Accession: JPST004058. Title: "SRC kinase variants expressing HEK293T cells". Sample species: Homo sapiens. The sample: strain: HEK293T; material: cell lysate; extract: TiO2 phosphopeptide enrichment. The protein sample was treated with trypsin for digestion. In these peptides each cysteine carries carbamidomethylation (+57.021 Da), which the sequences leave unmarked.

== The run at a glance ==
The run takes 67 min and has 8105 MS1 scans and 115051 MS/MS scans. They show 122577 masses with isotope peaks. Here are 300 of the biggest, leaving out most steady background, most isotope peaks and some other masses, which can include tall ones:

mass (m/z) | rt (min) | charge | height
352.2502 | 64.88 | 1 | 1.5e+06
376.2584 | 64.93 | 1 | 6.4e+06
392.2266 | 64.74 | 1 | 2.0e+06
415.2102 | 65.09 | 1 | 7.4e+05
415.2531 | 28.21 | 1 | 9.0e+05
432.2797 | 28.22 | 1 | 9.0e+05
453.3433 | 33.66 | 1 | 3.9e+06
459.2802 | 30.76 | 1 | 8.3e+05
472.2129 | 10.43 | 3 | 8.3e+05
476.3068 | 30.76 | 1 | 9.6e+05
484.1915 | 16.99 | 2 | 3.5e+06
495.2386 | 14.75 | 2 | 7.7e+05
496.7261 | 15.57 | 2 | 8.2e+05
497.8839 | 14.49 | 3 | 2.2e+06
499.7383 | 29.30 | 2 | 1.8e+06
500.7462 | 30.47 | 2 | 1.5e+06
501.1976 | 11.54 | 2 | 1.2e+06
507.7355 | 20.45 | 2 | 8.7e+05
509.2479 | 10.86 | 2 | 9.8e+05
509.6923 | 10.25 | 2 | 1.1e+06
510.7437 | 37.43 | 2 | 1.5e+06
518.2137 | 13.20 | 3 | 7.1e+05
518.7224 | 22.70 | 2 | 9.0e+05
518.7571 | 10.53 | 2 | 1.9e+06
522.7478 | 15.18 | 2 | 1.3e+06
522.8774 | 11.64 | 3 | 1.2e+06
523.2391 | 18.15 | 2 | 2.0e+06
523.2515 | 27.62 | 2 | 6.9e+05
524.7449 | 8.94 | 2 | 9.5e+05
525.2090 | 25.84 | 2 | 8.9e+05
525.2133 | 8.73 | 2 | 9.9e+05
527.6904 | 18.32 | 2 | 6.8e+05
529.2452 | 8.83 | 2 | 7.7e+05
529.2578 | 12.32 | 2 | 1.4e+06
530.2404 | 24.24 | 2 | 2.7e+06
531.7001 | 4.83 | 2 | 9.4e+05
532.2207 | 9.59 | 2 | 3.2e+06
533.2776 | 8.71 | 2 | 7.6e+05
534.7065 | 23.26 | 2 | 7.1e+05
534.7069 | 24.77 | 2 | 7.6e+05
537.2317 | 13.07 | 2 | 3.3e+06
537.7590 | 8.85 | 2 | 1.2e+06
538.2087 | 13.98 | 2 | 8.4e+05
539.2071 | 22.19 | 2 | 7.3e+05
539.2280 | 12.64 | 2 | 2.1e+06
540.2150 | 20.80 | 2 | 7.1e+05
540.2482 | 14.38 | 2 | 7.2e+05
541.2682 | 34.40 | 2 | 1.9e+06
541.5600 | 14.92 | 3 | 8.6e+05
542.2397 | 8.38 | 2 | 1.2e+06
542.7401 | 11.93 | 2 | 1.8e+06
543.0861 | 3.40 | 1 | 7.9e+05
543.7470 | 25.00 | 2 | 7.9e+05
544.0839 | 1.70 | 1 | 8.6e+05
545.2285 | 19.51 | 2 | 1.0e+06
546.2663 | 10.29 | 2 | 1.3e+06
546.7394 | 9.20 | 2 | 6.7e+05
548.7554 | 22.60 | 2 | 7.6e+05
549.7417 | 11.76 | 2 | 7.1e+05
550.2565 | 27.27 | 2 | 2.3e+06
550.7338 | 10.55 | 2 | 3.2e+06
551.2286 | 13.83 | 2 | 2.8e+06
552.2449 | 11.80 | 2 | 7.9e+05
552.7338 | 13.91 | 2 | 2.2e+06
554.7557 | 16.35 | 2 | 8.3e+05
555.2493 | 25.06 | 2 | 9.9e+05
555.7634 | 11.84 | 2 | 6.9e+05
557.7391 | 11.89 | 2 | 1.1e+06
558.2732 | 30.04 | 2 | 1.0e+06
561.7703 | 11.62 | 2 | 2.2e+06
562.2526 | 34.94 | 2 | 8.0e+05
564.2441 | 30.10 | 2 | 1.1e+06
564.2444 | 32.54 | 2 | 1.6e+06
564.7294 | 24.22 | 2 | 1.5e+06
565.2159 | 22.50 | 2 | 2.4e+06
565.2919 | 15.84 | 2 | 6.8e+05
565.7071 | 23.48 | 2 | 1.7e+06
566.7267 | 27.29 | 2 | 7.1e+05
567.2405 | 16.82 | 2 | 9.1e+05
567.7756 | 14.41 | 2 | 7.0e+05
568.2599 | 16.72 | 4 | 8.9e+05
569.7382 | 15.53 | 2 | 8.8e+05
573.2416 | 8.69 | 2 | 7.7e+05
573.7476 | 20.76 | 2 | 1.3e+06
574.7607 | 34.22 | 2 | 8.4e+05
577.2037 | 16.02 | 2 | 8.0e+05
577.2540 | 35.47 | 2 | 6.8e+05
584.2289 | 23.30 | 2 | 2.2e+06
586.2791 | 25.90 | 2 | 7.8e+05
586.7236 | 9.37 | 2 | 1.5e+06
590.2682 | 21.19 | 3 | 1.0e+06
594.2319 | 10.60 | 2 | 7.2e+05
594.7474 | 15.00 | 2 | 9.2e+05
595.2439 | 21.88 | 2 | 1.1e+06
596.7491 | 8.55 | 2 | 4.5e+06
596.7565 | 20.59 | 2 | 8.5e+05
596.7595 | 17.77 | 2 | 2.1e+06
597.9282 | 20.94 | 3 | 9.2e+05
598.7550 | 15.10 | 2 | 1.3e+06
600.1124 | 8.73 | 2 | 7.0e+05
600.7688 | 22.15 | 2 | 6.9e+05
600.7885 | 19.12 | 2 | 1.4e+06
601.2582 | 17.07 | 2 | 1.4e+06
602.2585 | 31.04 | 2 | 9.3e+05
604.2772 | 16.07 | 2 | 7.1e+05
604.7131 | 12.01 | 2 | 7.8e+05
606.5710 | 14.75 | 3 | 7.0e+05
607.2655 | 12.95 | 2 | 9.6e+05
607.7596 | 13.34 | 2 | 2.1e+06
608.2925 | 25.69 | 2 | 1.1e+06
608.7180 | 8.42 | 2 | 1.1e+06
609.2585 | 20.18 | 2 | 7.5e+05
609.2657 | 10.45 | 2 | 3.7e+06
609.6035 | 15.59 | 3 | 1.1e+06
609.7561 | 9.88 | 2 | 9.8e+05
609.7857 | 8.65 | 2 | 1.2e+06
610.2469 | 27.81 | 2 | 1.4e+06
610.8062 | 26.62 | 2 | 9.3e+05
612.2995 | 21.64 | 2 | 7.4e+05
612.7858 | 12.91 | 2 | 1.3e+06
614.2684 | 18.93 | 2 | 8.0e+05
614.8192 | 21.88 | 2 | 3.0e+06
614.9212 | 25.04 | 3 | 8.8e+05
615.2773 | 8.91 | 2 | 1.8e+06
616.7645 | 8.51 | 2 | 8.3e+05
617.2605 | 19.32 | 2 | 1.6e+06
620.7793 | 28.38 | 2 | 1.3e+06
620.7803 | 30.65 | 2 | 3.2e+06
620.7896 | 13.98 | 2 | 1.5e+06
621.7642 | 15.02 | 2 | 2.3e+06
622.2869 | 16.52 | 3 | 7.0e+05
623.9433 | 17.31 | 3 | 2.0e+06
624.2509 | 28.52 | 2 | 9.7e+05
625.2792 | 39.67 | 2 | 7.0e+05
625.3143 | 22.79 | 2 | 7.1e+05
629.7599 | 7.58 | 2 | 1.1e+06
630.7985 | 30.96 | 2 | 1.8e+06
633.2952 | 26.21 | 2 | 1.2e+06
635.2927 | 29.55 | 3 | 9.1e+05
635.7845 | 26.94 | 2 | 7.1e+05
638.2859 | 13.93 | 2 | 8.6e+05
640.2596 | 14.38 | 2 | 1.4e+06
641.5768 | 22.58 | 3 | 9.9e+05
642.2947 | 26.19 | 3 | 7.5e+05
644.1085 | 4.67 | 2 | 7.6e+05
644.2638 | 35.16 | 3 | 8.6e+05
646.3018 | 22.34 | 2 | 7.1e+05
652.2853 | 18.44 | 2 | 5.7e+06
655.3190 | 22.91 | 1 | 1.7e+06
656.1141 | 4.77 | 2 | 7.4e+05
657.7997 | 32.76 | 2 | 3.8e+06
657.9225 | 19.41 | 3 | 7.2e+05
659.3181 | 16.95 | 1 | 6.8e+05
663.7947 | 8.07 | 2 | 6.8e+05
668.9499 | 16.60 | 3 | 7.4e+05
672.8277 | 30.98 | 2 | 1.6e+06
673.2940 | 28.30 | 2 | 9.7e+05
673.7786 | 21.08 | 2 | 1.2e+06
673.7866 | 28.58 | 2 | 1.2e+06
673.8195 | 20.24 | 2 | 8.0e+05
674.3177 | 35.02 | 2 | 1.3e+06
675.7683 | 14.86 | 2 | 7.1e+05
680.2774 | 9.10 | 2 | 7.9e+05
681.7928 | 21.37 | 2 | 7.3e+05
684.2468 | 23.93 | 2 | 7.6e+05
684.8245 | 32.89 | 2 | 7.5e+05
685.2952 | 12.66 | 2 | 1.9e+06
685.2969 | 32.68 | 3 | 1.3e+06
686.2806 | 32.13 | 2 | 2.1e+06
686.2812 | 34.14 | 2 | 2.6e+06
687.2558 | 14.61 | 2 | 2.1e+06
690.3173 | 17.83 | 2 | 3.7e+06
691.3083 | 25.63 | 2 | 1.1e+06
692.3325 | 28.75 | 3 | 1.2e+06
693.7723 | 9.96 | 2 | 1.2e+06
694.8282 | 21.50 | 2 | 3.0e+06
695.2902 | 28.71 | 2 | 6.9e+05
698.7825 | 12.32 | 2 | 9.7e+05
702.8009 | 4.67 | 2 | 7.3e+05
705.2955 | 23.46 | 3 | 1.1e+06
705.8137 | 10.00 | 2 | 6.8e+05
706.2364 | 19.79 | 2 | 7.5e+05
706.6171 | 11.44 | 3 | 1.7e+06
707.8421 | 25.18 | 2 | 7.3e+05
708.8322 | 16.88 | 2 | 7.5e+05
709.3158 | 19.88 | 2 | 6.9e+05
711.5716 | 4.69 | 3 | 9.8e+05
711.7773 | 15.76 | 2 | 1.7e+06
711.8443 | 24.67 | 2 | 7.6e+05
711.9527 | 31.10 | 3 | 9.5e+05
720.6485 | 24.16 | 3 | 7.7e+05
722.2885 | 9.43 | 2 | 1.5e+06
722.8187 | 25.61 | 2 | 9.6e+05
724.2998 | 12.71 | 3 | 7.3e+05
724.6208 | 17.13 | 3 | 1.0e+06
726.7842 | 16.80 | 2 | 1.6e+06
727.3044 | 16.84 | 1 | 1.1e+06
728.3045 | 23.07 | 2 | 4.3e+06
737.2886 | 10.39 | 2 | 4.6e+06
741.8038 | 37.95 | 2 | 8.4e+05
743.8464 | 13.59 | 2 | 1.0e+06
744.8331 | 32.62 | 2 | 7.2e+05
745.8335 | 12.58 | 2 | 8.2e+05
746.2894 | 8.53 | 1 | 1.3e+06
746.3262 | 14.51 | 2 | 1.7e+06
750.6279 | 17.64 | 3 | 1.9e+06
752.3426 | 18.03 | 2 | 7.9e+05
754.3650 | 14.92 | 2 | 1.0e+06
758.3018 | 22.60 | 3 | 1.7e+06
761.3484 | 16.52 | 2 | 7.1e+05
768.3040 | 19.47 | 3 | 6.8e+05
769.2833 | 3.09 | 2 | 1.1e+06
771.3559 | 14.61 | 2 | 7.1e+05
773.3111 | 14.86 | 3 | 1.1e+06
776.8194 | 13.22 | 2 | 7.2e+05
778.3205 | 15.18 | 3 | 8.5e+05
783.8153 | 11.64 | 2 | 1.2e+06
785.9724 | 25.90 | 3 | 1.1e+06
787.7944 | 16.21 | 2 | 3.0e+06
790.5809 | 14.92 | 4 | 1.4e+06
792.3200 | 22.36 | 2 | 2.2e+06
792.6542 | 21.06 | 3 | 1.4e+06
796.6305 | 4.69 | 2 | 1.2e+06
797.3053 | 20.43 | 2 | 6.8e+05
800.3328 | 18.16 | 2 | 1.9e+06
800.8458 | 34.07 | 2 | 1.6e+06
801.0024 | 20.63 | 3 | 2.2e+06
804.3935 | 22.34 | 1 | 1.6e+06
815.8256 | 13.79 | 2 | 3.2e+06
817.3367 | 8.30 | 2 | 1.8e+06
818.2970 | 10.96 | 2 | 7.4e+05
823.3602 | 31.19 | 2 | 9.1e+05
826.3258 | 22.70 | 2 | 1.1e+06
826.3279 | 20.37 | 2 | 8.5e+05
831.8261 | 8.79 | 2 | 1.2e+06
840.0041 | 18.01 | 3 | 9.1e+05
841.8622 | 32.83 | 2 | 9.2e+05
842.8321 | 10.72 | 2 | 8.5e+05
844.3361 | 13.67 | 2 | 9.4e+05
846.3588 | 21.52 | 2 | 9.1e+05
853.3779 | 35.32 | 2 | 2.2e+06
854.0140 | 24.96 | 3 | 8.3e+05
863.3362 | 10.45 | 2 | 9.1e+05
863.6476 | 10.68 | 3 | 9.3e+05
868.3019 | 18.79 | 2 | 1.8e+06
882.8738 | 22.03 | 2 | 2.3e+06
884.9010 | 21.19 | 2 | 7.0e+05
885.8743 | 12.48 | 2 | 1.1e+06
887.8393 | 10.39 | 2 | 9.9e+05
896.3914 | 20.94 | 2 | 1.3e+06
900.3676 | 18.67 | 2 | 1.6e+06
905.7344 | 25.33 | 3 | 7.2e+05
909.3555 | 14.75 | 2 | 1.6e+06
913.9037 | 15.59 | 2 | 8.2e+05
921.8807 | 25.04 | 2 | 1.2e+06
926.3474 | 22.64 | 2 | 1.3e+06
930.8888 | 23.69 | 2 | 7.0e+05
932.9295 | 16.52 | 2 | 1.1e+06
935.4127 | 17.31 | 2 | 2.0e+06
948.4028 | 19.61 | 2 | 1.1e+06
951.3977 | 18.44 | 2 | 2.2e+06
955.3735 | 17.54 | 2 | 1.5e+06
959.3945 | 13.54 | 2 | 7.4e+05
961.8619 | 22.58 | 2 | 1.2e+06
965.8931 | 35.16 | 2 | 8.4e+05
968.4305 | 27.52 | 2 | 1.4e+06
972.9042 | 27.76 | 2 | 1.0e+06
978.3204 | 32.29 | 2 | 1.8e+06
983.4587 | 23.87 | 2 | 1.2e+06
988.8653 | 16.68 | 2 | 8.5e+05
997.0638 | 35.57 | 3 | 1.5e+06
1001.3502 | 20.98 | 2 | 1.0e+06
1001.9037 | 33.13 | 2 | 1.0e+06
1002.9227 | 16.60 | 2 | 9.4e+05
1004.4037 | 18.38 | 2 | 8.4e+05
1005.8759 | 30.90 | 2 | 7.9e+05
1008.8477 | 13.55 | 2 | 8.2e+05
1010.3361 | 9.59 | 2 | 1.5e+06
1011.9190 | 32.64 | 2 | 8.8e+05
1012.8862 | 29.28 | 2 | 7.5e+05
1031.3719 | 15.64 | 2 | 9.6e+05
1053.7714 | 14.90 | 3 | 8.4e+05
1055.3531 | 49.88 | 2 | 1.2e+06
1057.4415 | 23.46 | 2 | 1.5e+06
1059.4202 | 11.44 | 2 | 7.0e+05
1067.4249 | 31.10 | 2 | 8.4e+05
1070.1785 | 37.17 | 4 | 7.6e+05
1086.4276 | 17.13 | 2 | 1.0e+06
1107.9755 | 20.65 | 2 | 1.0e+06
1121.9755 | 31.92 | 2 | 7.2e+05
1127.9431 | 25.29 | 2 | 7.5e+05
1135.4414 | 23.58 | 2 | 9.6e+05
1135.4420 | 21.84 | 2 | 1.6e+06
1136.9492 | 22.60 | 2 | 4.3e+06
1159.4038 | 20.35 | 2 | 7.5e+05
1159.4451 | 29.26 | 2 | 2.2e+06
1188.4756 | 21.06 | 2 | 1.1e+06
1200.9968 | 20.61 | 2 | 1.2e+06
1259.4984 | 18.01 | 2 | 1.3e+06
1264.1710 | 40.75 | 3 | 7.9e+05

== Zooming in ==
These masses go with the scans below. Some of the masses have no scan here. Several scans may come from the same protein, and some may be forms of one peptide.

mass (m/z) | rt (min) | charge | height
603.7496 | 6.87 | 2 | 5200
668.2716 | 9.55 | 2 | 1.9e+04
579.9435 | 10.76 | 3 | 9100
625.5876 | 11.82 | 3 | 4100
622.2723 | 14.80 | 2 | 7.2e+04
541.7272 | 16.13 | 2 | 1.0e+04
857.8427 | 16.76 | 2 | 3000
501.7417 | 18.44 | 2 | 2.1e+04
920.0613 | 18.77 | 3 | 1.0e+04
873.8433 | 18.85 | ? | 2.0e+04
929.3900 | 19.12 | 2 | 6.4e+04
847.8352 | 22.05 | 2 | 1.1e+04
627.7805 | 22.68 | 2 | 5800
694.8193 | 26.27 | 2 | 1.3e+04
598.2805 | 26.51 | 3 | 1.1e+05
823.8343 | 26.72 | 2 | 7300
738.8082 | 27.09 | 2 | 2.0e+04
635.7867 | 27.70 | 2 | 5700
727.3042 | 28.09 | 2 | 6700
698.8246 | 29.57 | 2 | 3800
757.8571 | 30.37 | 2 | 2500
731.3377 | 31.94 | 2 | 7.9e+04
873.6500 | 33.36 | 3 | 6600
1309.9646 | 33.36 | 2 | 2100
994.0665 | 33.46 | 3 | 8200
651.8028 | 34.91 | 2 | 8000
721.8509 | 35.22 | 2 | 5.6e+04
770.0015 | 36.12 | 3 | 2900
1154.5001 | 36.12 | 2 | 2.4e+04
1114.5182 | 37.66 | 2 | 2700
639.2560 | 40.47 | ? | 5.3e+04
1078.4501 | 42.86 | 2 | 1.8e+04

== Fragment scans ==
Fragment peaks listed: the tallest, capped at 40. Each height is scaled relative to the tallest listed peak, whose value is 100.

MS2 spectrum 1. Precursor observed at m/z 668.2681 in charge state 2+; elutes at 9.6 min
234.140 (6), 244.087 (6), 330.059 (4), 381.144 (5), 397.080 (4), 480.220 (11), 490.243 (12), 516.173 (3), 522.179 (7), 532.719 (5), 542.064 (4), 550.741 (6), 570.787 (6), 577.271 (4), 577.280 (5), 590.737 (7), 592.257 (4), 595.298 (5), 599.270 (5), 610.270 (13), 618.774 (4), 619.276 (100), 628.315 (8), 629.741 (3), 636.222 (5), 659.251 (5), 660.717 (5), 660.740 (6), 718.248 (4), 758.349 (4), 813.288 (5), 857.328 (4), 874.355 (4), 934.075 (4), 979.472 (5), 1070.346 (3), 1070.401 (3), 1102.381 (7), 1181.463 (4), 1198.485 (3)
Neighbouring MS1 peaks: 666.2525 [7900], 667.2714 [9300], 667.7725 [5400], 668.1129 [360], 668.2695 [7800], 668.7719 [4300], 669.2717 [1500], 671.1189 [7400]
Ion assignments: 592.26 (y5); 1070.40 (y9); 480.22 (b4); 577.27 (b5); 1102.38 (b9); 550.74 (y10-H3PO4^2+); 619.28 (precursor-H3PO4^2+); 659.25 (precursor-H2O^2+)
Rank 1: HQDVPS[+79.9663]QDDSK
Chance of being right: 75%
From: L-aminoadipate-semialdehyde dehydrogenase-phosphopantetheinyl transferase (AASDHPPT, Q9NRN7), if the peptide is right

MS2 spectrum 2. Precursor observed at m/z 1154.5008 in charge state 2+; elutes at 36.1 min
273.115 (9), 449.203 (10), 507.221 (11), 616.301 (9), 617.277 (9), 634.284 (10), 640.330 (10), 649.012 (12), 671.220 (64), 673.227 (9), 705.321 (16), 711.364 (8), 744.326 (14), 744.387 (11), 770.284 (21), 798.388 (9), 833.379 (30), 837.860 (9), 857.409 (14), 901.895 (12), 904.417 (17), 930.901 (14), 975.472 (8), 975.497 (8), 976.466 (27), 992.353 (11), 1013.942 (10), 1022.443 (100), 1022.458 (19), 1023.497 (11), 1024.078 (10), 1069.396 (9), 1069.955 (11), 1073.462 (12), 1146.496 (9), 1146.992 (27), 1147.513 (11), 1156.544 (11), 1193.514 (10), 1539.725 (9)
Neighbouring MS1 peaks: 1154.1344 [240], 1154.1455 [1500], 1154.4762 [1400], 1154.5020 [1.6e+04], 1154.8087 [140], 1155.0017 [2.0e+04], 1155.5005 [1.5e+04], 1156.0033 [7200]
Ion assignments: 671.22 (y5); 770.28 (y6); 837.86 (y16^2+); 901.90 (y17^2+); 1022.44 (y20^2+); 449.20 (b4); 634.28 (b6); 705.32 (b7); 833.38 (b9); 904.42 (b10); 1013.94 (y20-NH3^2+); 744.33 (b8-H2O)
Rank 1: YTPSGQAGAAASESLFVSNHAY[+79.9663]
Chance of being right: 80%
Also possible: YTPSGQAGAAASESLFVS[+79.9663]NHAY (prob. 5%)
Too few site-determining ions to place the modification firmly.
From: Fructose-bisphosphate aldolase A (ALDOA, P04075)

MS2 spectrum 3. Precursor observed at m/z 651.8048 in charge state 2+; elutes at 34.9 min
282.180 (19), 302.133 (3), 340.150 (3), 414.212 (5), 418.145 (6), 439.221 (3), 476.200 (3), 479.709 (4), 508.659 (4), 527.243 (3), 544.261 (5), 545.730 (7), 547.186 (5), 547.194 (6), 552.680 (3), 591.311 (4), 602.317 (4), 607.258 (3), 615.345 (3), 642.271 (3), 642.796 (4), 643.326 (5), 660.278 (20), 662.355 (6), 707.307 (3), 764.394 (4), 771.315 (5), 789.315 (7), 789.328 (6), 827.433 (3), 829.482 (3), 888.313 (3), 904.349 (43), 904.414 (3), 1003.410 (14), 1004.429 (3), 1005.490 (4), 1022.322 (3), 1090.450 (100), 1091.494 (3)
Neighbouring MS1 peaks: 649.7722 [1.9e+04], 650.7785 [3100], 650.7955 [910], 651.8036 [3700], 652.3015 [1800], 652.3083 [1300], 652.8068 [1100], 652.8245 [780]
Ion assignments: 418.15 (y2); 547.19 (y3); 660.28 (y4); 789.32 (y5); 904.35 (y6); 1003.41 (y7); 1090.45 (y8); 545.73 (y8^2+); 643.33 (b6); 642.27 (y4-H2O); 771.32 (y5-H2O); 282.18 (b3-H2O); 642.80 (precursor-H2O^2+)
Rank 1: VISVDELEY[+79.9663]R
Chance of being right: 99%
From: Eukaryotic translation initiation factor 4E transporter (EIF4ENIF1, Q9NRA8)

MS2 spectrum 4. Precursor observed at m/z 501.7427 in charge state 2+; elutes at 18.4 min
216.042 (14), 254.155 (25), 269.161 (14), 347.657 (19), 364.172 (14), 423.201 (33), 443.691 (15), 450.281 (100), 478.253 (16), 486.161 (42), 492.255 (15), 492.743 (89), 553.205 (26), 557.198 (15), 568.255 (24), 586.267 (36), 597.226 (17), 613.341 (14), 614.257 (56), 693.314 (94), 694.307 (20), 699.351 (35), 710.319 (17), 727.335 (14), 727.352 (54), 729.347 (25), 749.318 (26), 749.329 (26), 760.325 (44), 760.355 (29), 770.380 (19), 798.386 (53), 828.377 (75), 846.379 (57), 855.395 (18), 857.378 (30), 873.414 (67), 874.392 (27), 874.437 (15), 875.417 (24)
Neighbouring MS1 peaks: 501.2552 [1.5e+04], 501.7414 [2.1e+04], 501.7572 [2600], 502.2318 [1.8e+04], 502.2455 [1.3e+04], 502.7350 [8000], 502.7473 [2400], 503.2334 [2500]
Ion assignments: 553.21 (y3); 749.33 (y5); 846.38 (y6); 450.28 (b4); 693.31 (b5); 492.74 (precursor-H2O^2+); 216.04 (imm. Y(ph))
Rank 1: RPPVY[+79.9663]YK
Chance of being right: 50%
Also possible: RPPVYY[+79.9663]K (prob. 45%)
Too few site-determining ions to place the modification firmly.
From: Bromodomain-containing protein 1 (BRD1, O95696)

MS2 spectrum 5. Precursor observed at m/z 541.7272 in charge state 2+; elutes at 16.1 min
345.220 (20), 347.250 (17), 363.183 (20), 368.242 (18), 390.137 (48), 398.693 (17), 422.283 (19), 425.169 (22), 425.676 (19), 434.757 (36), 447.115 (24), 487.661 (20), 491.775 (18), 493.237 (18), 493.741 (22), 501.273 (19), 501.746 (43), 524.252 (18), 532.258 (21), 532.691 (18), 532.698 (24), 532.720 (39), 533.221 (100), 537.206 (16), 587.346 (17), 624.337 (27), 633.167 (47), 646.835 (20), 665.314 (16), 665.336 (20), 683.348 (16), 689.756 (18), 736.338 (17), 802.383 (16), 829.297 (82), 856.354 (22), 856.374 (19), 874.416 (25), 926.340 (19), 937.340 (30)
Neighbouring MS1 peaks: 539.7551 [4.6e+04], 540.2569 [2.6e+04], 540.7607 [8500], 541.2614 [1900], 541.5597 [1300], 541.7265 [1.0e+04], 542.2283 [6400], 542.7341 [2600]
Ion assignments: 390.14 (y2); 633.17 (y3); 829.30 (y5); 926.34 (y6); 532.72 (precursor-H2O^2+); 533.22 (precursor-NH3^2+)
Rank 1: RPPVY[+79.9663]Y[+79.9663]K
Chance of being right: 95%
From: Bromodomain-containing protein 1 (BRD1, O95696)

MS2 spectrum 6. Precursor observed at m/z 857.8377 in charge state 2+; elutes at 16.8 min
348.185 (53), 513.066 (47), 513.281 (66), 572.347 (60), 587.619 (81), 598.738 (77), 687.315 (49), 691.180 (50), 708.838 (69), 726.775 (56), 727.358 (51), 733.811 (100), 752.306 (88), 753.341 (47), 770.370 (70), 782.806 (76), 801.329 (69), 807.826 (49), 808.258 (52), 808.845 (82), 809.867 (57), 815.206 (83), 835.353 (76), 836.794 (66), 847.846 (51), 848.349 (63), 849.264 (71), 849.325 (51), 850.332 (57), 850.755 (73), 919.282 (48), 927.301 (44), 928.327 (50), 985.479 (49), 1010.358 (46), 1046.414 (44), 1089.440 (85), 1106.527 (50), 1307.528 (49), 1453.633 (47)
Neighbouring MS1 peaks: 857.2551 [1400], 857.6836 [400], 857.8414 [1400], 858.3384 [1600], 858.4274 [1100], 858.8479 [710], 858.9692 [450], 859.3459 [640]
Ion assignments: 687.32 (y6); 691.18 (b5); 927.30 (b7); 770.37 (y7-H2O); 1010.36 (b8-H2O); 808.85 (precursor-H3PO4^2+); 849.33 (precursor-NH3^2+)
Rank 1: TAY[+79.9663]CDVHTPPGCTR
Chance of being right: 35%
Also possible: TAYCDVHT[+79.9663]PPGCTR (prob. 25%)
Too few site-determining ions to place the modification firmly.
From: Bromodomain-containing protein 1 (BRD1, O95696), if the peptide is right

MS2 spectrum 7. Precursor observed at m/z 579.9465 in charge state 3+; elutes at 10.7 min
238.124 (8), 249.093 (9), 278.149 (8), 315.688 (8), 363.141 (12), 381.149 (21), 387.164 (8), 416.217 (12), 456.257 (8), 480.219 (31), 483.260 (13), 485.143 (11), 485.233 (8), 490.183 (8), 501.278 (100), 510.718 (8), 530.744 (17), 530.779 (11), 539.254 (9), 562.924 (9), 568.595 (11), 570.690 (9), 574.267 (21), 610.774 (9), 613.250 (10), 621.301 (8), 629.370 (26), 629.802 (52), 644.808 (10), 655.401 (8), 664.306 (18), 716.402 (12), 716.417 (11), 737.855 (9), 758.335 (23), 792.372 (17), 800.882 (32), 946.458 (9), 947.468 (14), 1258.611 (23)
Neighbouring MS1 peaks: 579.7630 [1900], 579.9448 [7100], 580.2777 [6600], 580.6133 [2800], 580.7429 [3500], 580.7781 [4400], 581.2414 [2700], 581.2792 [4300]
Ion assignments: 501.28 (y4); 629.37 (y5); 716.40 (y6); 416.22 (y7^2+); 946.46 (y8); 1258.61 (y11); 629.80 (y11^2+); 800.88 (y14^2+); 381.15 (b3); 480.22 (b4); 664.31 (b6); 792.37 (b7); 483.26 (y4-H2O); 621.30 (y11-NH3^2+); 363.14 (b3-H2O); 574.27 (precursor-NH3^3+)
Rank 1: HQDVPSQDDSKPTQR
Chance of being right: 99%
From: L-aminoadipate-semialdehyde dehydrogenase-phosphopantetheinyl transferase (AASDHPPT, Q9NRN7)

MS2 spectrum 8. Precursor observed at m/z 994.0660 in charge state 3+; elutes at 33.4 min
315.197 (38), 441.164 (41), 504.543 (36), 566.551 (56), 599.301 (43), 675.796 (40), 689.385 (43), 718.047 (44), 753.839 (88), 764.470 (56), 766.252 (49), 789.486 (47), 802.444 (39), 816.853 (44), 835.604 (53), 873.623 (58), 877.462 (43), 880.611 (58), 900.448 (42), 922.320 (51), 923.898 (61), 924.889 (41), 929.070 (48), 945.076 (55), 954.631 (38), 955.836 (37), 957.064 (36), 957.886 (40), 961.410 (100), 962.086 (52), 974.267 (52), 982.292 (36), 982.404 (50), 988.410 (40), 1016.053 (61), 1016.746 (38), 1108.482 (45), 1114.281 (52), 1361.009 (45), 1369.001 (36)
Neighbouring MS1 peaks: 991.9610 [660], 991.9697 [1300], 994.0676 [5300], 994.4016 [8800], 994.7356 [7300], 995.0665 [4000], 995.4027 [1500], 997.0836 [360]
Ion assignments: none made
Rank 1: no confident match

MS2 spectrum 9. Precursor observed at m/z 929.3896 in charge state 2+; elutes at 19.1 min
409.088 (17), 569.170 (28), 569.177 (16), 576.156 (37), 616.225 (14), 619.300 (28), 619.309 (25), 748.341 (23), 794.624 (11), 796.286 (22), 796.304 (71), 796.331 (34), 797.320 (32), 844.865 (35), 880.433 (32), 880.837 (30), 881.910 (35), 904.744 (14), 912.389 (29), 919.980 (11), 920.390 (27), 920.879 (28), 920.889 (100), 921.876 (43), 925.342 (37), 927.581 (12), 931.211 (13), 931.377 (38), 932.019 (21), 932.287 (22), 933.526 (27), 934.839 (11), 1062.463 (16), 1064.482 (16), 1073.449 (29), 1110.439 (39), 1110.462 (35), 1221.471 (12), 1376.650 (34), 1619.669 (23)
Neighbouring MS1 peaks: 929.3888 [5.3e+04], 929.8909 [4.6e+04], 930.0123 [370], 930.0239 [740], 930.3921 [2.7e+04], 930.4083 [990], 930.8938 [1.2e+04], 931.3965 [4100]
Ion assignments: 619.31 (y5); 748.34 (y6); 1062.46 (y9); 1376.65 (y12); 1619.67 (y13); 569.18 (b4); 796.30 (b6); 925.34 (b7); 1110.44 (b9); 1221.47 (b10-H2O); 920.39 (precursor-H2O^2+); 920.88 (precursor-NH3^2+)
Rank 1: THY[+79.9663]SNIEANESEEVR
Chance of being right: 98%
From: Calpain small subunit 1 (CAPNS1, P04632)

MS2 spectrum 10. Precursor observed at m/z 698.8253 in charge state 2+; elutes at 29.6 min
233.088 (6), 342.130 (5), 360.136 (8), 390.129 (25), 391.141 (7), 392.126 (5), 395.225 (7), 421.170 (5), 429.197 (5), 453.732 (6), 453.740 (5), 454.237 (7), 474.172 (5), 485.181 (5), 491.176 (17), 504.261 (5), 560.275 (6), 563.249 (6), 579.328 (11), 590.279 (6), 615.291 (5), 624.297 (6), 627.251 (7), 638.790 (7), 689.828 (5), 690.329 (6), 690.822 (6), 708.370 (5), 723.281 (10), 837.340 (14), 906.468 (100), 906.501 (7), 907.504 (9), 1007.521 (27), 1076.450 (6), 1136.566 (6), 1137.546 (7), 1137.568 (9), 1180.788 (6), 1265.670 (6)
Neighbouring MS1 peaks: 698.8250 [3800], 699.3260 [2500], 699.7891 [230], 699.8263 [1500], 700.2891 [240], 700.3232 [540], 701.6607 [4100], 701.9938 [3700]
Ion assignments: 579.33 (y4); 708.37 (y5); 906.47 (y7); 453.74 (y7^2+); 1007.52 (y8); 504.26 (y8^2+); 1136.57 (y9); 390.13 (b3); 491.18 (b4); 560.28 (y9-NH3^2+); 624.30 (y10-H2O^2+); 1076.45 (b9-H2O); 689.83 (precursor-H2O^2+); 429.20 (ETPT internal); 690.33 (precursor-H2O^2+ 13C); 1137.57 (y9 13C)
Rank 1: MEETPTEYLQR
Chance of being right: 99%
From: ATP-binding cassette sub-family F member 1 (ABCF1, Q8NE71)

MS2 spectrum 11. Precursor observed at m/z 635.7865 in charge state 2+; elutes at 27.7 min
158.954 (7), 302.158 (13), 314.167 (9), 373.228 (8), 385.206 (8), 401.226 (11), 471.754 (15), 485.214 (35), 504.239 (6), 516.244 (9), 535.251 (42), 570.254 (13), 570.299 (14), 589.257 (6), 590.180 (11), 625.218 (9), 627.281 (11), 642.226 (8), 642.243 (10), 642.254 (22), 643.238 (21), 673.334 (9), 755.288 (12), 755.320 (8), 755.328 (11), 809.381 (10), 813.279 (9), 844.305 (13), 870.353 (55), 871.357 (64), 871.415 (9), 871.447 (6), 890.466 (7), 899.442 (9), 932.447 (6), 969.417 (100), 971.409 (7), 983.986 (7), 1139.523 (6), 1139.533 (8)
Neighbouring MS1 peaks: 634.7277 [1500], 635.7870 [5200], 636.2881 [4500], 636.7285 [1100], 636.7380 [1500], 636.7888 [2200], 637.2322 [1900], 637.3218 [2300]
Ion assignments: 642.24 (y4); 755.32 (y5); 870.35 (y6); 969.42 (y7); 485.21 (y7^2+); 1139.52 (y9); 302.16 (b3); 401.23 (b4); 516.24 (b5); 625.22 (y4-NH3); 373.23 (a4); 627.28 (precursor-NH3^2+); 385.21 (AVVD internal)
Rank 1: MAVVDIY[+79.9663]HSR
Chance of being right: 99%
From: Transcriptional adapter 2-alpha (TADA2A, O75478)

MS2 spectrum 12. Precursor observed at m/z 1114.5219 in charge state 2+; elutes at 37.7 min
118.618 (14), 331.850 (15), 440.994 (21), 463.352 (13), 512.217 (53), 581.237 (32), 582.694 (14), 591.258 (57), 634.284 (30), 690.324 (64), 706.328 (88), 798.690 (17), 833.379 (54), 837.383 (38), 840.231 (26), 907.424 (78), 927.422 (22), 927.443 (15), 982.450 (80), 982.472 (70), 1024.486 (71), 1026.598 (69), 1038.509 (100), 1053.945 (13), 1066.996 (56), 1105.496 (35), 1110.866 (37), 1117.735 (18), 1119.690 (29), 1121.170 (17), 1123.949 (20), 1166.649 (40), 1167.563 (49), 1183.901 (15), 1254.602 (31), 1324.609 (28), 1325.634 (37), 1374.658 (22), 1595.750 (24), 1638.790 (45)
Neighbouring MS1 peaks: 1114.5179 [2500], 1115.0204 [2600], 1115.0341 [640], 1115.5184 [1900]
Ion assignments: 591.26 (y5); 690.32 (y6); 837.38 (y7); 1324.61 (y12); 982.45 (y20^2+); 634.28 (b6); 833.38 (b9); 1024.49 (y21-NH3^2+); 1105.50 (precursor-H2O^2+)
Rank 1: YTPSGQAGAAASESLFVSNHAY
Chance of being right: 90%
From: Fructose-bisphosphate aldolase A (ALDOA, P04075)

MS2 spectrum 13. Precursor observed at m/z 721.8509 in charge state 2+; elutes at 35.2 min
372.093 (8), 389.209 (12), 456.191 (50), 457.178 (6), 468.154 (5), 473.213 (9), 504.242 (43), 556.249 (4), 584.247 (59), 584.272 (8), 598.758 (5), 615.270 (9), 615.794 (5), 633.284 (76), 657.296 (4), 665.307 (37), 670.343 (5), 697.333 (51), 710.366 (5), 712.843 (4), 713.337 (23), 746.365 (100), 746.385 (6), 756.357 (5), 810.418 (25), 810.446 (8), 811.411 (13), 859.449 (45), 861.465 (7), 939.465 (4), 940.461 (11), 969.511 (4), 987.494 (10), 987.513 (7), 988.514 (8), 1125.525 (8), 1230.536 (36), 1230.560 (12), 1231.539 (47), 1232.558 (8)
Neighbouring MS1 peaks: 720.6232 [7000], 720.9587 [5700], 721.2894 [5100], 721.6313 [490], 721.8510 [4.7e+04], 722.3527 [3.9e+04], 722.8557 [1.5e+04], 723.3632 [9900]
Ion assignments: 389.21 (y4); 504.24 (y5); 633.28 (y6); 746.37 (y7); 859.45 (y8); 987.51 (y9); 1230.54 (y10); 665.31 (y11^2+); 456.19 (b3); 584.25 (b4); 697.33 (b5); 810.42 (b6); 939.47 (b7); 1125.53 (b9); 615.27 (y6-H2O); 969.51 (y9-H2O); 712.84 (precursor-H2O^2+); 713.34 (precursor-NH3^2+); 372.09 (Y[+79.9663]Q internal); 988.51 (y9 13C); 1231.54 (y10 13C)
Rank 1: LVY[+79.9663]QIIEDAGNK
Chance of being right: 99%
From: DNA-directed RNA polymerase III subunit RPC6 (POLR3F, Q9H1D9)

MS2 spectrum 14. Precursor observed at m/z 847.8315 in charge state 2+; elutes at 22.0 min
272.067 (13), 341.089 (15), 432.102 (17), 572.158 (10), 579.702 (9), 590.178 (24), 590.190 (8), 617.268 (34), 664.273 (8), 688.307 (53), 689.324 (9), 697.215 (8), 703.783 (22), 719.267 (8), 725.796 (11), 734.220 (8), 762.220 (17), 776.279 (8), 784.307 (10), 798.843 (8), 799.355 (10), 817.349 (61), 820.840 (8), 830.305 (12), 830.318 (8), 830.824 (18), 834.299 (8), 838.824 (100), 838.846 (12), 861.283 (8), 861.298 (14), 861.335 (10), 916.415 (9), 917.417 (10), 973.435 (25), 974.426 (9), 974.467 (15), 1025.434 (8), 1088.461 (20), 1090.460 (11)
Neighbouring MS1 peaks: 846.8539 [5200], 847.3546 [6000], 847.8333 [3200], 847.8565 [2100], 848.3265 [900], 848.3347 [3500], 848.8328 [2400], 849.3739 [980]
Ion assignments: 617.27 (y4); 688.31 (y5); 817.35 (y6); 916.42 (y7); 973.44 (y8); 1088.46 (y9); 703.78 (y12^2+); 272.07 (b2-NH3); 432.10 (b3-NH3); 762.22 (b7-NH3); 861.28 (b8-NH3); 798.84 (precursor-H3PO4^2+); 838.82 (precursor-H2O^2+)
Rank 1: QCCGTDGVEANY[+79.9663]IK
Chance of being right: 99%
From: Splicing factor 3B subunit 1 (SF3B1, O75533)

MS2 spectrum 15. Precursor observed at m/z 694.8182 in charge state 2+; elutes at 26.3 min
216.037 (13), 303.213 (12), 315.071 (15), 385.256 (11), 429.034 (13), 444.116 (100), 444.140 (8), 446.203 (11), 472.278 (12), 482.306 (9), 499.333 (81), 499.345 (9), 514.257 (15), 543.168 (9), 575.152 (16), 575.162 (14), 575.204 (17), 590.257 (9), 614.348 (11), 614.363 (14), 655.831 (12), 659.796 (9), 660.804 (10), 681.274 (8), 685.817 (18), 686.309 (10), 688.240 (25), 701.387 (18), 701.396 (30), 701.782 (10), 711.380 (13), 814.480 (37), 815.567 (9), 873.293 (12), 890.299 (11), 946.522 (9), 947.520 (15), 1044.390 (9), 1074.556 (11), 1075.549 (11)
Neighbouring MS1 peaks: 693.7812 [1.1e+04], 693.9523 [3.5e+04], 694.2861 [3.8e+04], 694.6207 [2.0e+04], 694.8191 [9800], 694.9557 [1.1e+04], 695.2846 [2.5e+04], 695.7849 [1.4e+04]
Ion assignments: 303.21 (y2); 499.33 (y4); 614.36 (y5); 701.40 (y6); 814.48 (y7); 1074.56 (y9); 315.07 (b2); 444.12 (b3); 575.16 (b4); 688.24 (b5); 890.30 (b7); 385.26 (y3-NH3); 482.31 (y4-NH3); 685.82 (precursor-H2O^2+); 686.31 (precursor-NH3^2+); 1075.55 (y9 13C)
Rank 1: AY[+79.9663]EMLSDPVKR
Chance of being right: 99%
From: DnaJ homolog subfamily C member 2 (DNAJC2, Q99543)

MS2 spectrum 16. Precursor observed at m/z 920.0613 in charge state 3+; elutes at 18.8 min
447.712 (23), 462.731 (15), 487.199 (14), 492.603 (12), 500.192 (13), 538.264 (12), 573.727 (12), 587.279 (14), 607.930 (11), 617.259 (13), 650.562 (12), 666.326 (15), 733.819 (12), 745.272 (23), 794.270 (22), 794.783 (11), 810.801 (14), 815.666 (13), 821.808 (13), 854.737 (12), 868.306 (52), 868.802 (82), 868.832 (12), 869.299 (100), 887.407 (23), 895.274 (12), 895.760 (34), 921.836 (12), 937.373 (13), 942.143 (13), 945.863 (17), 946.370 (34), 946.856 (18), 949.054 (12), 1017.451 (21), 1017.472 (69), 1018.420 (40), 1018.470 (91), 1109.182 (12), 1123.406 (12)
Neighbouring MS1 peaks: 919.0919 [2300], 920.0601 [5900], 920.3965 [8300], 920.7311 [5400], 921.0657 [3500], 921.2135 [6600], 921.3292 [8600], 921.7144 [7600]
Ion assignments: 447.71 (y7^2+); 617.26 (y10^2+); 587.28 (b5); 666.33 (b6-H2O); 538.26 (b11-H3PO4^2+); 887.41 (precursor-H3PO4^3+)
Rank 1: TEEARPS[+79.9663]PAPGPGTPTGT[+79.9663]PTRT[+79.9663]PSR
Chance of being right: 10%
Also possible: TEEARPS[+79.9663]PAPGPGTPTGT[+79.9663]PTRTPS[+79.9663]R (prob. 10%); TEEARPS[+79.9663]PAPGPGT[+79.9663]PTGTPTRT[+79.9663]PSR (prob. 5%); TEEARPS[+79.9663]PAPGPGT[+79.9663]PTGTPTRTPS[+79.9663]R (prob. 5%)
Too few site-determining ions to place the modification firmly.
From: TBC1 domain family member 10B (TBC1D10B, Q4KMP7), if the peptide is right

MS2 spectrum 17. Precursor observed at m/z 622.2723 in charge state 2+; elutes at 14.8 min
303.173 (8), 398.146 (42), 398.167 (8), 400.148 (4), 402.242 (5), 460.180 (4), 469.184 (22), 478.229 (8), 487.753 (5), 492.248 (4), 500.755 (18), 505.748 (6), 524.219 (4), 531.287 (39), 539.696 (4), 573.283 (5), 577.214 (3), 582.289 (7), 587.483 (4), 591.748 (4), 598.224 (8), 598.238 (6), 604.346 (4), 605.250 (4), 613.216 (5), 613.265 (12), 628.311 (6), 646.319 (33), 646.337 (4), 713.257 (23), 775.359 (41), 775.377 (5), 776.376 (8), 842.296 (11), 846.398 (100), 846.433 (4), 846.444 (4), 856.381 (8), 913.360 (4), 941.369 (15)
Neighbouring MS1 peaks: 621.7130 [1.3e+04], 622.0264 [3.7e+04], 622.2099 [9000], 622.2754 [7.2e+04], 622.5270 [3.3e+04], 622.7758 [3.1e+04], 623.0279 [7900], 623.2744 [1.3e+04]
Ion assignments: none made
Rank 1: unknown

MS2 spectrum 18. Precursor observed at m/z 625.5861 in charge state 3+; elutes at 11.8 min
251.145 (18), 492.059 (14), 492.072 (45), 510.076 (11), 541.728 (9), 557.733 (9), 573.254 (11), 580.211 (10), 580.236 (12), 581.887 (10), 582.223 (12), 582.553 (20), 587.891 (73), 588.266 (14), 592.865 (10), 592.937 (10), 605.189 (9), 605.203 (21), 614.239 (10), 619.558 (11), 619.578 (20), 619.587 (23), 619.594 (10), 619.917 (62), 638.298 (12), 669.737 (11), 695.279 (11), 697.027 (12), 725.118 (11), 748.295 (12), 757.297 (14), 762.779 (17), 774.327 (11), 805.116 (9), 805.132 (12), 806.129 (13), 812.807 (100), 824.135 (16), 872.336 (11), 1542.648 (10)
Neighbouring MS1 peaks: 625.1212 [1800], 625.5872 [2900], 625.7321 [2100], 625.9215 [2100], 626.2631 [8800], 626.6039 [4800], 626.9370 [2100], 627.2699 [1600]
Ion assignments: 580.24 (y5); 605.20 (y9^2+); 812.81 (y13^2+); 587.89 (y14^3+); 872.34 (y14-H2O^2+); 592.94 (precursor-H3PO4^3+); 619.59 (precursor-H2O^3+); 619.92 (precursor-NH3^3+)
Rank 1: IHTGTRPY[+79.9663]ECSECGK
Chance of being right: 30%
Also possible: IHTGEKPY[+79.9663]ECSECGK (prob. 20%); LHTGEKPY[+79.9663]ECSECGK (prob. 10%)

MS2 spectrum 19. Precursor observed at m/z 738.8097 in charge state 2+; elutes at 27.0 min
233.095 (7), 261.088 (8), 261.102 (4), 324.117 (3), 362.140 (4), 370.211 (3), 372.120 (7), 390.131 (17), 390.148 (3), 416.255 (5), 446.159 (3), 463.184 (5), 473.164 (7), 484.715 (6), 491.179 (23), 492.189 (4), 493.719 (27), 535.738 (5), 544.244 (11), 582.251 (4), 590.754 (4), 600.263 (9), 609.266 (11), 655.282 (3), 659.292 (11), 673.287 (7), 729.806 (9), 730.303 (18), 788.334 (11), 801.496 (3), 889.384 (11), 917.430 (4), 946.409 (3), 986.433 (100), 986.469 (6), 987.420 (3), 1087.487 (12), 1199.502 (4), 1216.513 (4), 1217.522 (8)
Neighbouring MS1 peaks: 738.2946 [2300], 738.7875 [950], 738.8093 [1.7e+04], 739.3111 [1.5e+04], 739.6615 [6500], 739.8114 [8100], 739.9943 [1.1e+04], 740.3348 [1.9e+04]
Relative to scan 10, this peptide measures about 79.97 Da heavier. Shared peaks include scan 10's b3 and b4. Shifted by that mass, divided by the ion's charge: that scan's y4 to 659.29, y5 to 788.33, y7 to 986.43, y7^2+ to 493.72, y8 to 1087.49.
Ion assignments: 416.26 (y3); 659.29 (y4); 788.33 (y5); 889.38 (y6); 986.43 (y7); 493.72 (y7^2+); 1087.49 (y8); 544.24 (y8^2+); 1216.51 (y9); 673.29 (y10^2+); 261.09 (b2); 390.13 (b3); 491.18 (b4); 484.72 (y7-H2O^2+); 535.74 (y8-NH3^2+); 1199.50 (y9-NH3); 600.26 (y9-NH3^2+); 372.12 (b3-H2O); 473.16 (b4-H2O); 233.10 (a2); 362.14 (a3); 463.18 (a4); 729.81 (precursor-H2O^2+); 730.30 (precursor-NH3^2+)
Rank 1: MEETPTEY[+79.9663]LQR
Chance of being right: 99%
From: ATP-binding cassette sub-family F member 1 (ABCF1, Q8NE71)

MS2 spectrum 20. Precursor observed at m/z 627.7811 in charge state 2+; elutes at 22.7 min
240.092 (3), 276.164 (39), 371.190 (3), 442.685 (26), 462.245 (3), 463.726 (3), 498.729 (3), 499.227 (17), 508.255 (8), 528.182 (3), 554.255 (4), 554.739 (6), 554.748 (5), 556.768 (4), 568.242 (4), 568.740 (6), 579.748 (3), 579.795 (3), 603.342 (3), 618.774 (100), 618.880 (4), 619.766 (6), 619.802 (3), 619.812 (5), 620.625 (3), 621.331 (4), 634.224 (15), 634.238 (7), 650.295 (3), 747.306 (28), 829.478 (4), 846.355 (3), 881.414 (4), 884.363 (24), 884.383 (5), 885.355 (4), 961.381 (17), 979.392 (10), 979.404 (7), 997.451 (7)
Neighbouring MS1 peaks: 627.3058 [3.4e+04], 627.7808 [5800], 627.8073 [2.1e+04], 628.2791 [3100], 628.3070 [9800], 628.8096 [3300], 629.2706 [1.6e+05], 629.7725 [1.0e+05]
Ion assignments: 276.16 (y2); 634.22 (y4); 747.31 (y5); 884.36 (y6); 442.69 (y6^2+); 997.45 (y7); 499.23 (y7^2+); 371.19 (b3); 508.26 (b4); 621.33 (b5); 979.39 (b7); 554.26 (y8-H2O^2+); 554.75 (y8-NH3^2+); 846.36 (b6-H2O); 961.38 (b7-H2O); 618.77 (precursor-H2O^2+)
Rank 1: EQLHLY[+79.9663]DTR
Chance of being right: 99%
From: NF-kappa-B inhibitor-interacting Ras-like protein 1 (NKIRAS1, Q9NYS0)

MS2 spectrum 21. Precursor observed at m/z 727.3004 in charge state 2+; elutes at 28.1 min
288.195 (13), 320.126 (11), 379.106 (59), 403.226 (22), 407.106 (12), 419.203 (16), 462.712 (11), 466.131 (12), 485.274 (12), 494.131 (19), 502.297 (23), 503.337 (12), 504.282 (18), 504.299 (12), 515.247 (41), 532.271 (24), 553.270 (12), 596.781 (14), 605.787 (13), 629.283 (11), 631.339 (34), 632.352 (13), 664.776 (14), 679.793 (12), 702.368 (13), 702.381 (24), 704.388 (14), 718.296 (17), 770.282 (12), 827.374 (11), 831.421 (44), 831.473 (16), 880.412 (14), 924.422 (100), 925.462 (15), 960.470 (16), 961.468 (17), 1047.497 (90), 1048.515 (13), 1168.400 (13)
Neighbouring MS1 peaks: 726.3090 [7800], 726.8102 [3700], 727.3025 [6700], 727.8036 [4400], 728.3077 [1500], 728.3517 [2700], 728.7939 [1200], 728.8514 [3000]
Ion assignments: 403.23 (y3); 502.30 (y4); 631.34 (y5); 702.38 (y6); 831.42 (y7); 960.47 (y8); 1047.50 (y9); 407.11 (b2); 494.13 (b3); 485.27 (y4-NH3); 515.25 (y9-H2O^2+); 379.11 (a2); 466.13 (a3); 718.30 (precursor-H2O^2+); 961.47 (y8 13C)
Rank 1: YY[+79.9663]SEEAEVDLR
Chance of being right: 90%
Also possible: Y[+79.9663]YSEEAEVDLR (prob. 10%)
Too few site-determining ions to place the modification firmly.
From: THO complex subunit 5 (THOC5, Q13769)

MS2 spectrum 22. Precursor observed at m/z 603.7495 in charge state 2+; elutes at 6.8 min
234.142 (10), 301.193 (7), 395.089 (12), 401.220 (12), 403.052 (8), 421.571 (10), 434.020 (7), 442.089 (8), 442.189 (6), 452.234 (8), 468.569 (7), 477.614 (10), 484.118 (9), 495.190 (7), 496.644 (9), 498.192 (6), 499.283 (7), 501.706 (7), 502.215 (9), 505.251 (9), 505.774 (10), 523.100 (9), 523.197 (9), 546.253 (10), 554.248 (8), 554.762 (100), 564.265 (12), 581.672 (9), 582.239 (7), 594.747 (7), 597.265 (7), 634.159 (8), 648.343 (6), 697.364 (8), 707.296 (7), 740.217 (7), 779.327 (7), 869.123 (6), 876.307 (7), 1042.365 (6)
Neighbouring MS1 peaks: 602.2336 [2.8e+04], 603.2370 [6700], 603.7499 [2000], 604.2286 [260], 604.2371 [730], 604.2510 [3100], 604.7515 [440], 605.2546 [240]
Ion assignments: 234.14 (y2); 498.19 (y4); 597.27 (y5); 523.20 (b4); 876.31 (b7); 499.28 (y5-H3PO4); 1042.37 (b9-H2O); 554.76 (precursor-H3PO4^2+); 594.75 (precursor-H2O^2+)
Rank 1: ARS[+79.9663]QSVS[+79.9663]PSK
Chance of being right: 80%
Also possible: ARSQS[+79.9663]VS[+79.9663]PSK (prob. 10%); ARS[+79.9663]QSVSPS[+79.9663]K (prob. 5%)
Too few site-determining ions to place the modification firmly.
From: Splicing factor, suppressor of white-apricot homolog (SFSWAP, Q12872)

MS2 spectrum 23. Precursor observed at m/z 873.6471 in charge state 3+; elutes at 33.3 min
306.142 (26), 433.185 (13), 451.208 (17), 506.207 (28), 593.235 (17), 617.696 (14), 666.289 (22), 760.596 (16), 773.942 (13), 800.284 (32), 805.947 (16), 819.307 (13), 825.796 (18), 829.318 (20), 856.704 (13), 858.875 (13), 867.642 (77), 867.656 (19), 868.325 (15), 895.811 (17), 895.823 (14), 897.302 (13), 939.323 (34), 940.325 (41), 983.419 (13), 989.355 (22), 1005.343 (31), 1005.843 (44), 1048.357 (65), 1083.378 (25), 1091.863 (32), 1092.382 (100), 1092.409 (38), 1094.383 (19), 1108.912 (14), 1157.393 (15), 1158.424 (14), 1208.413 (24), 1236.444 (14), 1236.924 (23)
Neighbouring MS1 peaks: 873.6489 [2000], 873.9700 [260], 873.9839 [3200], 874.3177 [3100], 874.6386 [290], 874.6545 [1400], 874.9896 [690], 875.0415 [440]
Ion assignments: 989.36 (y7); 895.81 (y14^2+); 939.32 (y15^2+); 1048.36 (y17^2+); 1091.86 (y18^2+); 1157.39 (y19^2+); 1236.44 (y21^2+); 306.14 (b3); 829.32 (b8); 1083.38 (y18-NH3^2+); 506.21 (b5-H2O); 593.24 (b6-H2O); 868.33 (b9-H2O); 867.64 (precursor-H2O^3+)
Rank 1: FGTMSSMSGADDTVY[+79.9663]MEY[+79.9663]HSSR
Chance of being right: 85%
From: General transcription and DNA repair factor IIH helicase/translocase subunit XPB (ERCC3, P19447)

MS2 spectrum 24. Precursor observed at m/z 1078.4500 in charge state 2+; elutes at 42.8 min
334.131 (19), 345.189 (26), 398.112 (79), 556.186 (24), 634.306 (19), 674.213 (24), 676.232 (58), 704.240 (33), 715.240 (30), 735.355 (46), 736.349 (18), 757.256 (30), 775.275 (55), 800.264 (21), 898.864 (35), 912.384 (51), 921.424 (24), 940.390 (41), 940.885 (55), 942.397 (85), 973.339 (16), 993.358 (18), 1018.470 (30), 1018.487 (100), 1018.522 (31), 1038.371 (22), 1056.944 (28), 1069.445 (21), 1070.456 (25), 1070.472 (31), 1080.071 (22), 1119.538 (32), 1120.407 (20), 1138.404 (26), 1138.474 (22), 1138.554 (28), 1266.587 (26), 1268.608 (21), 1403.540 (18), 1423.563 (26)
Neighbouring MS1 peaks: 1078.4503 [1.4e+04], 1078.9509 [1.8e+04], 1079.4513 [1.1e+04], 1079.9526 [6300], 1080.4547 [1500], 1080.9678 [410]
Ion assignments: 634.31 (y5); 735.36 (y6); 921.42 (y7); 1018.49 (y8); 1119.54 (y9); 1266.59 (y10); 940.39 (y15^2+); 674.21 (b5); 775.28 (b6); 1138.40 (b9); 757.26 (b6-H2O); 1120.41 (b9-H2O); 1403.54 (b11-H2O); 1069.45 (precursor-H2O^2+); 398.11 (GPY[+79.9663] internal); 940.89 (y15^2+ 13C)
Rank 1: FEGPY[+79.9663]TDFTPWTTEEQK
Chance of being right: 99%
From: DnaJ homolog subfamily C member 2 (DNAJC2, Q99543)

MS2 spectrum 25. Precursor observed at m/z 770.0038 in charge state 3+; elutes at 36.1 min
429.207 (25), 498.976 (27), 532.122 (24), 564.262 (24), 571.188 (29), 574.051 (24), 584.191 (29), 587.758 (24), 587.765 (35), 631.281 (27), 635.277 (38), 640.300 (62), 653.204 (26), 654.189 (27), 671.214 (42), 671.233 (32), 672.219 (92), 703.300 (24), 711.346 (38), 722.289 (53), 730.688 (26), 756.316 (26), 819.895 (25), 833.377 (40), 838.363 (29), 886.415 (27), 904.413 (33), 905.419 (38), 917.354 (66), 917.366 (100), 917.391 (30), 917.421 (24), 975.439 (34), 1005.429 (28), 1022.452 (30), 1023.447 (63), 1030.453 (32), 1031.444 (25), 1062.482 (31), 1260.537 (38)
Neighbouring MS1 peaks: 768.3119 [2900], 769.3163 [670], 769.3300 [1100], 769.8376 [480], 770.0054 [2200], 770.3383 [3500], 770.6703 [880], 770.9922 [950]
Relative to scan 12, this peptide measures about 79.96 Da heavier. Recurring here: scan 12's b9. Moved by the same mass, divided by the ion's charge: scan 12's y5 to 671.21, y7 to 917.35, y20^2+ to 1022.45.
Ion assignments: 584.19 (y4); 671.21 (y5); 917.35 (y7); 1030.45 (y8); 1022.45 (y20^2+); 833.38 (b9); 904.41 (b10); 975.44 (b11); 1062.48 (b12); 653.20 (y5-H2O); 654.19 (y5-NH3); 886.42 (b10-H2O); 1260.54 (b14-H2O); 905.42 (b10 13C)
Rank 1: YTPSGQAGAAASESLFVSNHAY[+79.9663]
Chance of being right: 85%
From: Fructose-bisphosphate aldolase A (ALDOA, P04075)

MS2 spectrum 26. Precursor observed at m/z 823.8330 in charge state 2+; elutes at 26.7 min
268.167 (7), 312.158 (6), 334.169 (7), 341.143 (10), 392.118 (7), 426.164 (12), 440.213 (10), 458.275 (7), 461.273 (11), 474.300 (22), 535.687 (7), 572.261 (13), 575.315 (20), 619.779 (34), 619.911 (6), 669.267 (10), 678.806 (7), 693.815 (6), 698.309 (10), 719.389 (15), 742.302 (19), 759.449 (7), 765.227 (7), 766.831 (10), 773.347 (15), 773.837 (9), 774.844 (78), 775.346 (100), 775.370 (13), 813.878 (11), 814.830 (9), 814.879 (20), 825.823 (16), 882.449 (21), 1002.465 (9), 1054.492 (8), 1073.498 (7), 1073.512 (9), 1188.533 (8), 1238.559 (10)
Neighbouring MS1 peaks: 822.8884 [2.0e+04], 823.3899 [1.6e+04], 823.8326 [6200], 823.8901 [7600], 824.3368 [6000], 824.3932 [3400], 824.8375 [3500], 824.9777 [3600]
Ion assignments: none made
Rank 1: no confident match

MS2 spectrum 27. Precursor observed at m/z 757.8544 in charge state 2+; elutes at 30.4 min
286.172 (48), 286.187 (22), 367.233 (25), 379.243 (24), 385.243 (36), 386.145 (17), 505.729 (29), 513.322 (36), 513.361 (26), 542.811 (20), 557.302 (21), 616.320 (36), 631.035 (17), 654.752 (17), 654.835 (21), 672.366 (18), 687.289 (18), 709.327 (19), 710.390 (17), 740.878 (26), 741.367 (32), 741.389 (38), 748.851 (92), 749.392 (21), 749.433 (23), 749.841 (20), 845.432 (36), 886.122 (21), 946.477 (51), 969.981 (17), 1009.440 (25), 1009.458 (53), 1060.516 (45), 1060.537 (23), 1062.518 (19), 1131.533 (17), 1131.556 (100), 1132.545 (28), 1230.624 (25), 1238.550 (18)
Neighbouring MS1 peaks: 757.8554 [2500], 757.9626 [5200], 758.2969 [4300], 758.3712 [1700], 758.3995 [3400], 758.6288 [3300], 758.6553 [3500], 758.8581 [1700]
Ion assignments: 1009.46 (b8); 748.85 (precursor-H2O^2+)
Rank 1: RPLNIY[+79.9663]GDVEMK
Chance of being right: 60%
From: Bromodomain-containing protein 1 (BRD1, O95696), if the peptide is right

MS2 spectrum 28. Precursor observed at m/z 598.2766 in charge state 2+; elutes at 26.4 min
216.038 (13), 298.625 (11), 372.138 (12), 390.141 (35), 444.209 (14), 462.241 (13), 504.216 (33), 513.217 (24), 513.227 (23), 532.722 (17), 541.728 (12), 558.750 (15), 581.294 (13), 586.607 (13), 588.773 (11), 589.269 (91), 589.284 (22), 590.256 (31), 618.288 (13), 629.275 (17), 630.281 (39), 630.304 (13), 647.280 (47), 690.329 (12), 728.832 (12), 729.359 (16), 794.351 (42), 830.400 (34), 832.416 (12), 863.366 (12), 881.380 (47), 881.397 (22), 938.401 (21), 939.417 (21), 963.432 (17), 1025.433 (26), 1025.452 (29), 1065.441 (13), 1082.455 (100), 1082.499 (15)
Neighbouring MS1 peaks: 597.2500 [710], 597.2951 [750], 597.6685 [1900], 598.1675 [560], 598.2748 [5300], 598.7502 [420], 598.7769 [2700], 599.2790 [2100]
Ion assignments: 390.14 (y2); 590.26 (y4); 647.28 (y5); 794.35 (y6); 881.38 (y7); 938.40 (y8); 1025.43 (y9); 513.22 (y9^2+); 1082.46 (y10); 541.73 (y10^2+); 629.28 (y5-H2O); 863.37 (y7-H2O); 504.22 (y9-H2O^2+); 1065.44 (y10-NH3); 532.72 (y10-H2O^2+); 589.27 (precursor-H2O^2+)
Rank 1: IGSGSFGTVY[+79.9663]K
Chance of being right: 99%
From: RAF proto-oncogene serine/threonine-protein kinase (RAF1, P04049) (or a close relative)

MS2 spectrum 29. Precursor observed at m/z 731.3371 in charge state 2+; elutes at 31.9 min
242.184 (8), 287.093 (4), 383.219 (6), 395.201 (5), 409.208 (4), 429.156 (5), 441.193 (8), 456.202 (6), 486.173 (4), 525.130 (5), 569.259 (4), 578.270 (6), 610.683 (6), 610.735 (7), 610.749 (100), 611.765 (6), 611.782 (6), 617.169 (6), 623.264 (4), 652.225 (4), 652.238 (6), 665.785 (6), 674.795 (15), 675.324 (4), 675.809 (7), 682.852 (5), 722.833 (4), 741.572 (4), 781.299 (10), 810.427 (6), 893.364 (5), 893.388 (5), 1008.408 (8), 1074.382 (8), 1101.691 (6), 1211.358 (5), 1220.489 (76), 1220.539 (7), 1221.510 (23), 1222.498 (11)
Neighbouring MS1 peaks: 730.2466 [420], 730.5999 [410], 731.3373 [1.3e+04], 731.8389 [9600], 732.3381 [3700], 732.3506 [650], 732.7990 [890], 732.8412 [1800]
Ion assignments: 409.21 (y3); 652.24 (y4); 893.39 (y6); 1008.41 (y7); 1220.49 (y9); 610.75 (y9^2+); 674.80 (y10^2+); 242.18 (b2); 665.79 (y10-H2O^2+); 569.26 (PDDIQ internal)
Rank 1: LKPDDIQY[+79.9663]FDK
Chance of being right: 99%
From: Splicing factor 3B subunit 1 (SF3B1, O75533)

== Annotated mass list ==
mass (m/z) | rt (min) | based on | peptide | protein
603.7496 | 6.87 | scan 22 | ARS[+79.9663]QSVS[+79.9663]PSK (site uncertain) | SFSWAP
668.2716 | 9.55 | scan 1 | HQDVPS[+79.9663]QDDSK (uncertain) | AASDHPPT, if the peptide is right
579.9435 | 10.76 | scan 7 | HQDVPSQDDSKPTQR | AASDHPPT
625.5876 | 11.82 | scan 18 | IHTGTRPY[+79.9663]ECSECGK (only a guess) | -
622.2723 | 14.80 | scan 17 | unassigned | -
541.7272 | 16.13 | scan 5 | RPPVY[+79.9663]Y[+79.9663]K | BRD1
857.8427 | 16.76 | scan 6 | TAY[+79.9663]CDVHTPPGCTR (only a guess) | BRD1, if the peptide is right
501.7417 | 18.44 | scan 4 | RPPVY[+79.9663]YK (site uncertain) | BRD1
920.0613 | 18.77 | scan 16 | TEEARPS[+79.9663]PAPGPGTPTGT[+79.9663]PTRT[+79.9663]PSR (only a guess) | TBC1D10B, if the peptide is right
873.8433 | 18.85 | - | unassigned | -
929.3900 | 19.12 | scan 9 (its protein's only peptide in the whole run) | THY[+79.9663]SNIEANESEEVR | CAPNS1 (rests on one peptide)
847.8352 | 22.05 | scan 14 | QCCGTDGVEANY[+79.9663]IK | SF3B1
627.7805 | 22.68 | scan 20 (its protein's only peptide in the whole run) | EQLHLY[+79.9663]DTR | NKIRAS1 (rests on one peptide)
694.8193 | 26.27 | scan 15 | AY[+79.9663]EMLSDPVKR | DNAJC2
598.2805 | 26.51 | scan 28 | IGSGSFGTVY[+79.9663]K | RAF1 (or a close relative)
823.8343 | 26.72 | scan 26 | unassigned | -
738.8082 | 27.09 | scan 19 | MEETPTEY[+79.9663]LQR | ABCF1
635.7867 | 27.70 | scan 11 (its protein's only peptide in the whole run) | MAVVDIY[+79.9663]HSR | TADA2A (rests on one peptide)
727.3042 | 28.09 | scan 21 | YY[+79.9663]SEEAEVDLR (site uncertain) | THOC5
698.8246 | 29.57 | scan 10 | MEETPTEYLQR | ABCF1
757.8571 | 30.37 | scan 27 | RPLNIY[+79.9663]GDVEMK (uncertain) | BRD1, if the peptide is right
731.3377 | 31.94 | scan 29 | LKPDDIQY[+79.9663]FDK | SF3B1
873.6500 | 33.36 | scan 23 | FGTMSSMSGADDTVY[+79.9663]MEY[+79.9663]HSSR | ERCC3
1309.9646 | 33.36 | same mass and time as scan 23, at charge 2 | FGTMSSMSGADDTVY[+79.9663]MEY[+79.9663]HSSR | ERCC3
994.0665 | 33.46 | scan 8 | unassigned | -
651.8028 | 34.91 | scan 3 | VISVDELEY[+79.9663]R | EIF4ENIF1
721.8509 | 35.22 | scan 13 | LVY[+79.9663]QIIEDAGNK | POLR3F
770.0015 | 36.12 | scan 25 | YTPSGQAGAAASESLFVSNHAY[+79.9663] | ALDOA
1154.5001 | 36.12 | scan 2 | YTPSGQAGAAASESLFVSNHAY[+79.9663] (site uncertain) | ALDOA
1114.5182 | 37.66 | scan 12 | YTPSGQAGAAASESLFVSNHAY | ALDOA
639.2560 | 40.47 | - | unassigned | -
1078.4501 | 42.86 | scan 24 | FEGPY[+79.9663]TDFTPWTTEEQK | DNAJC2

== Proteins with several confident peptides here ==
- Scans 14 and 29: 2 peptides of Splicing factor 3B subunit 1 (SF3B1, O75533). These scans cover residues 467-477 and 794-807 of its 1304 residues.
- Scans 15 and 24: 2 peptides of DnaJ homolog subfamily C member 2 (DNAJC2, Q99543). These scans cover residues 144-154 and 544-560 of its 621 residues.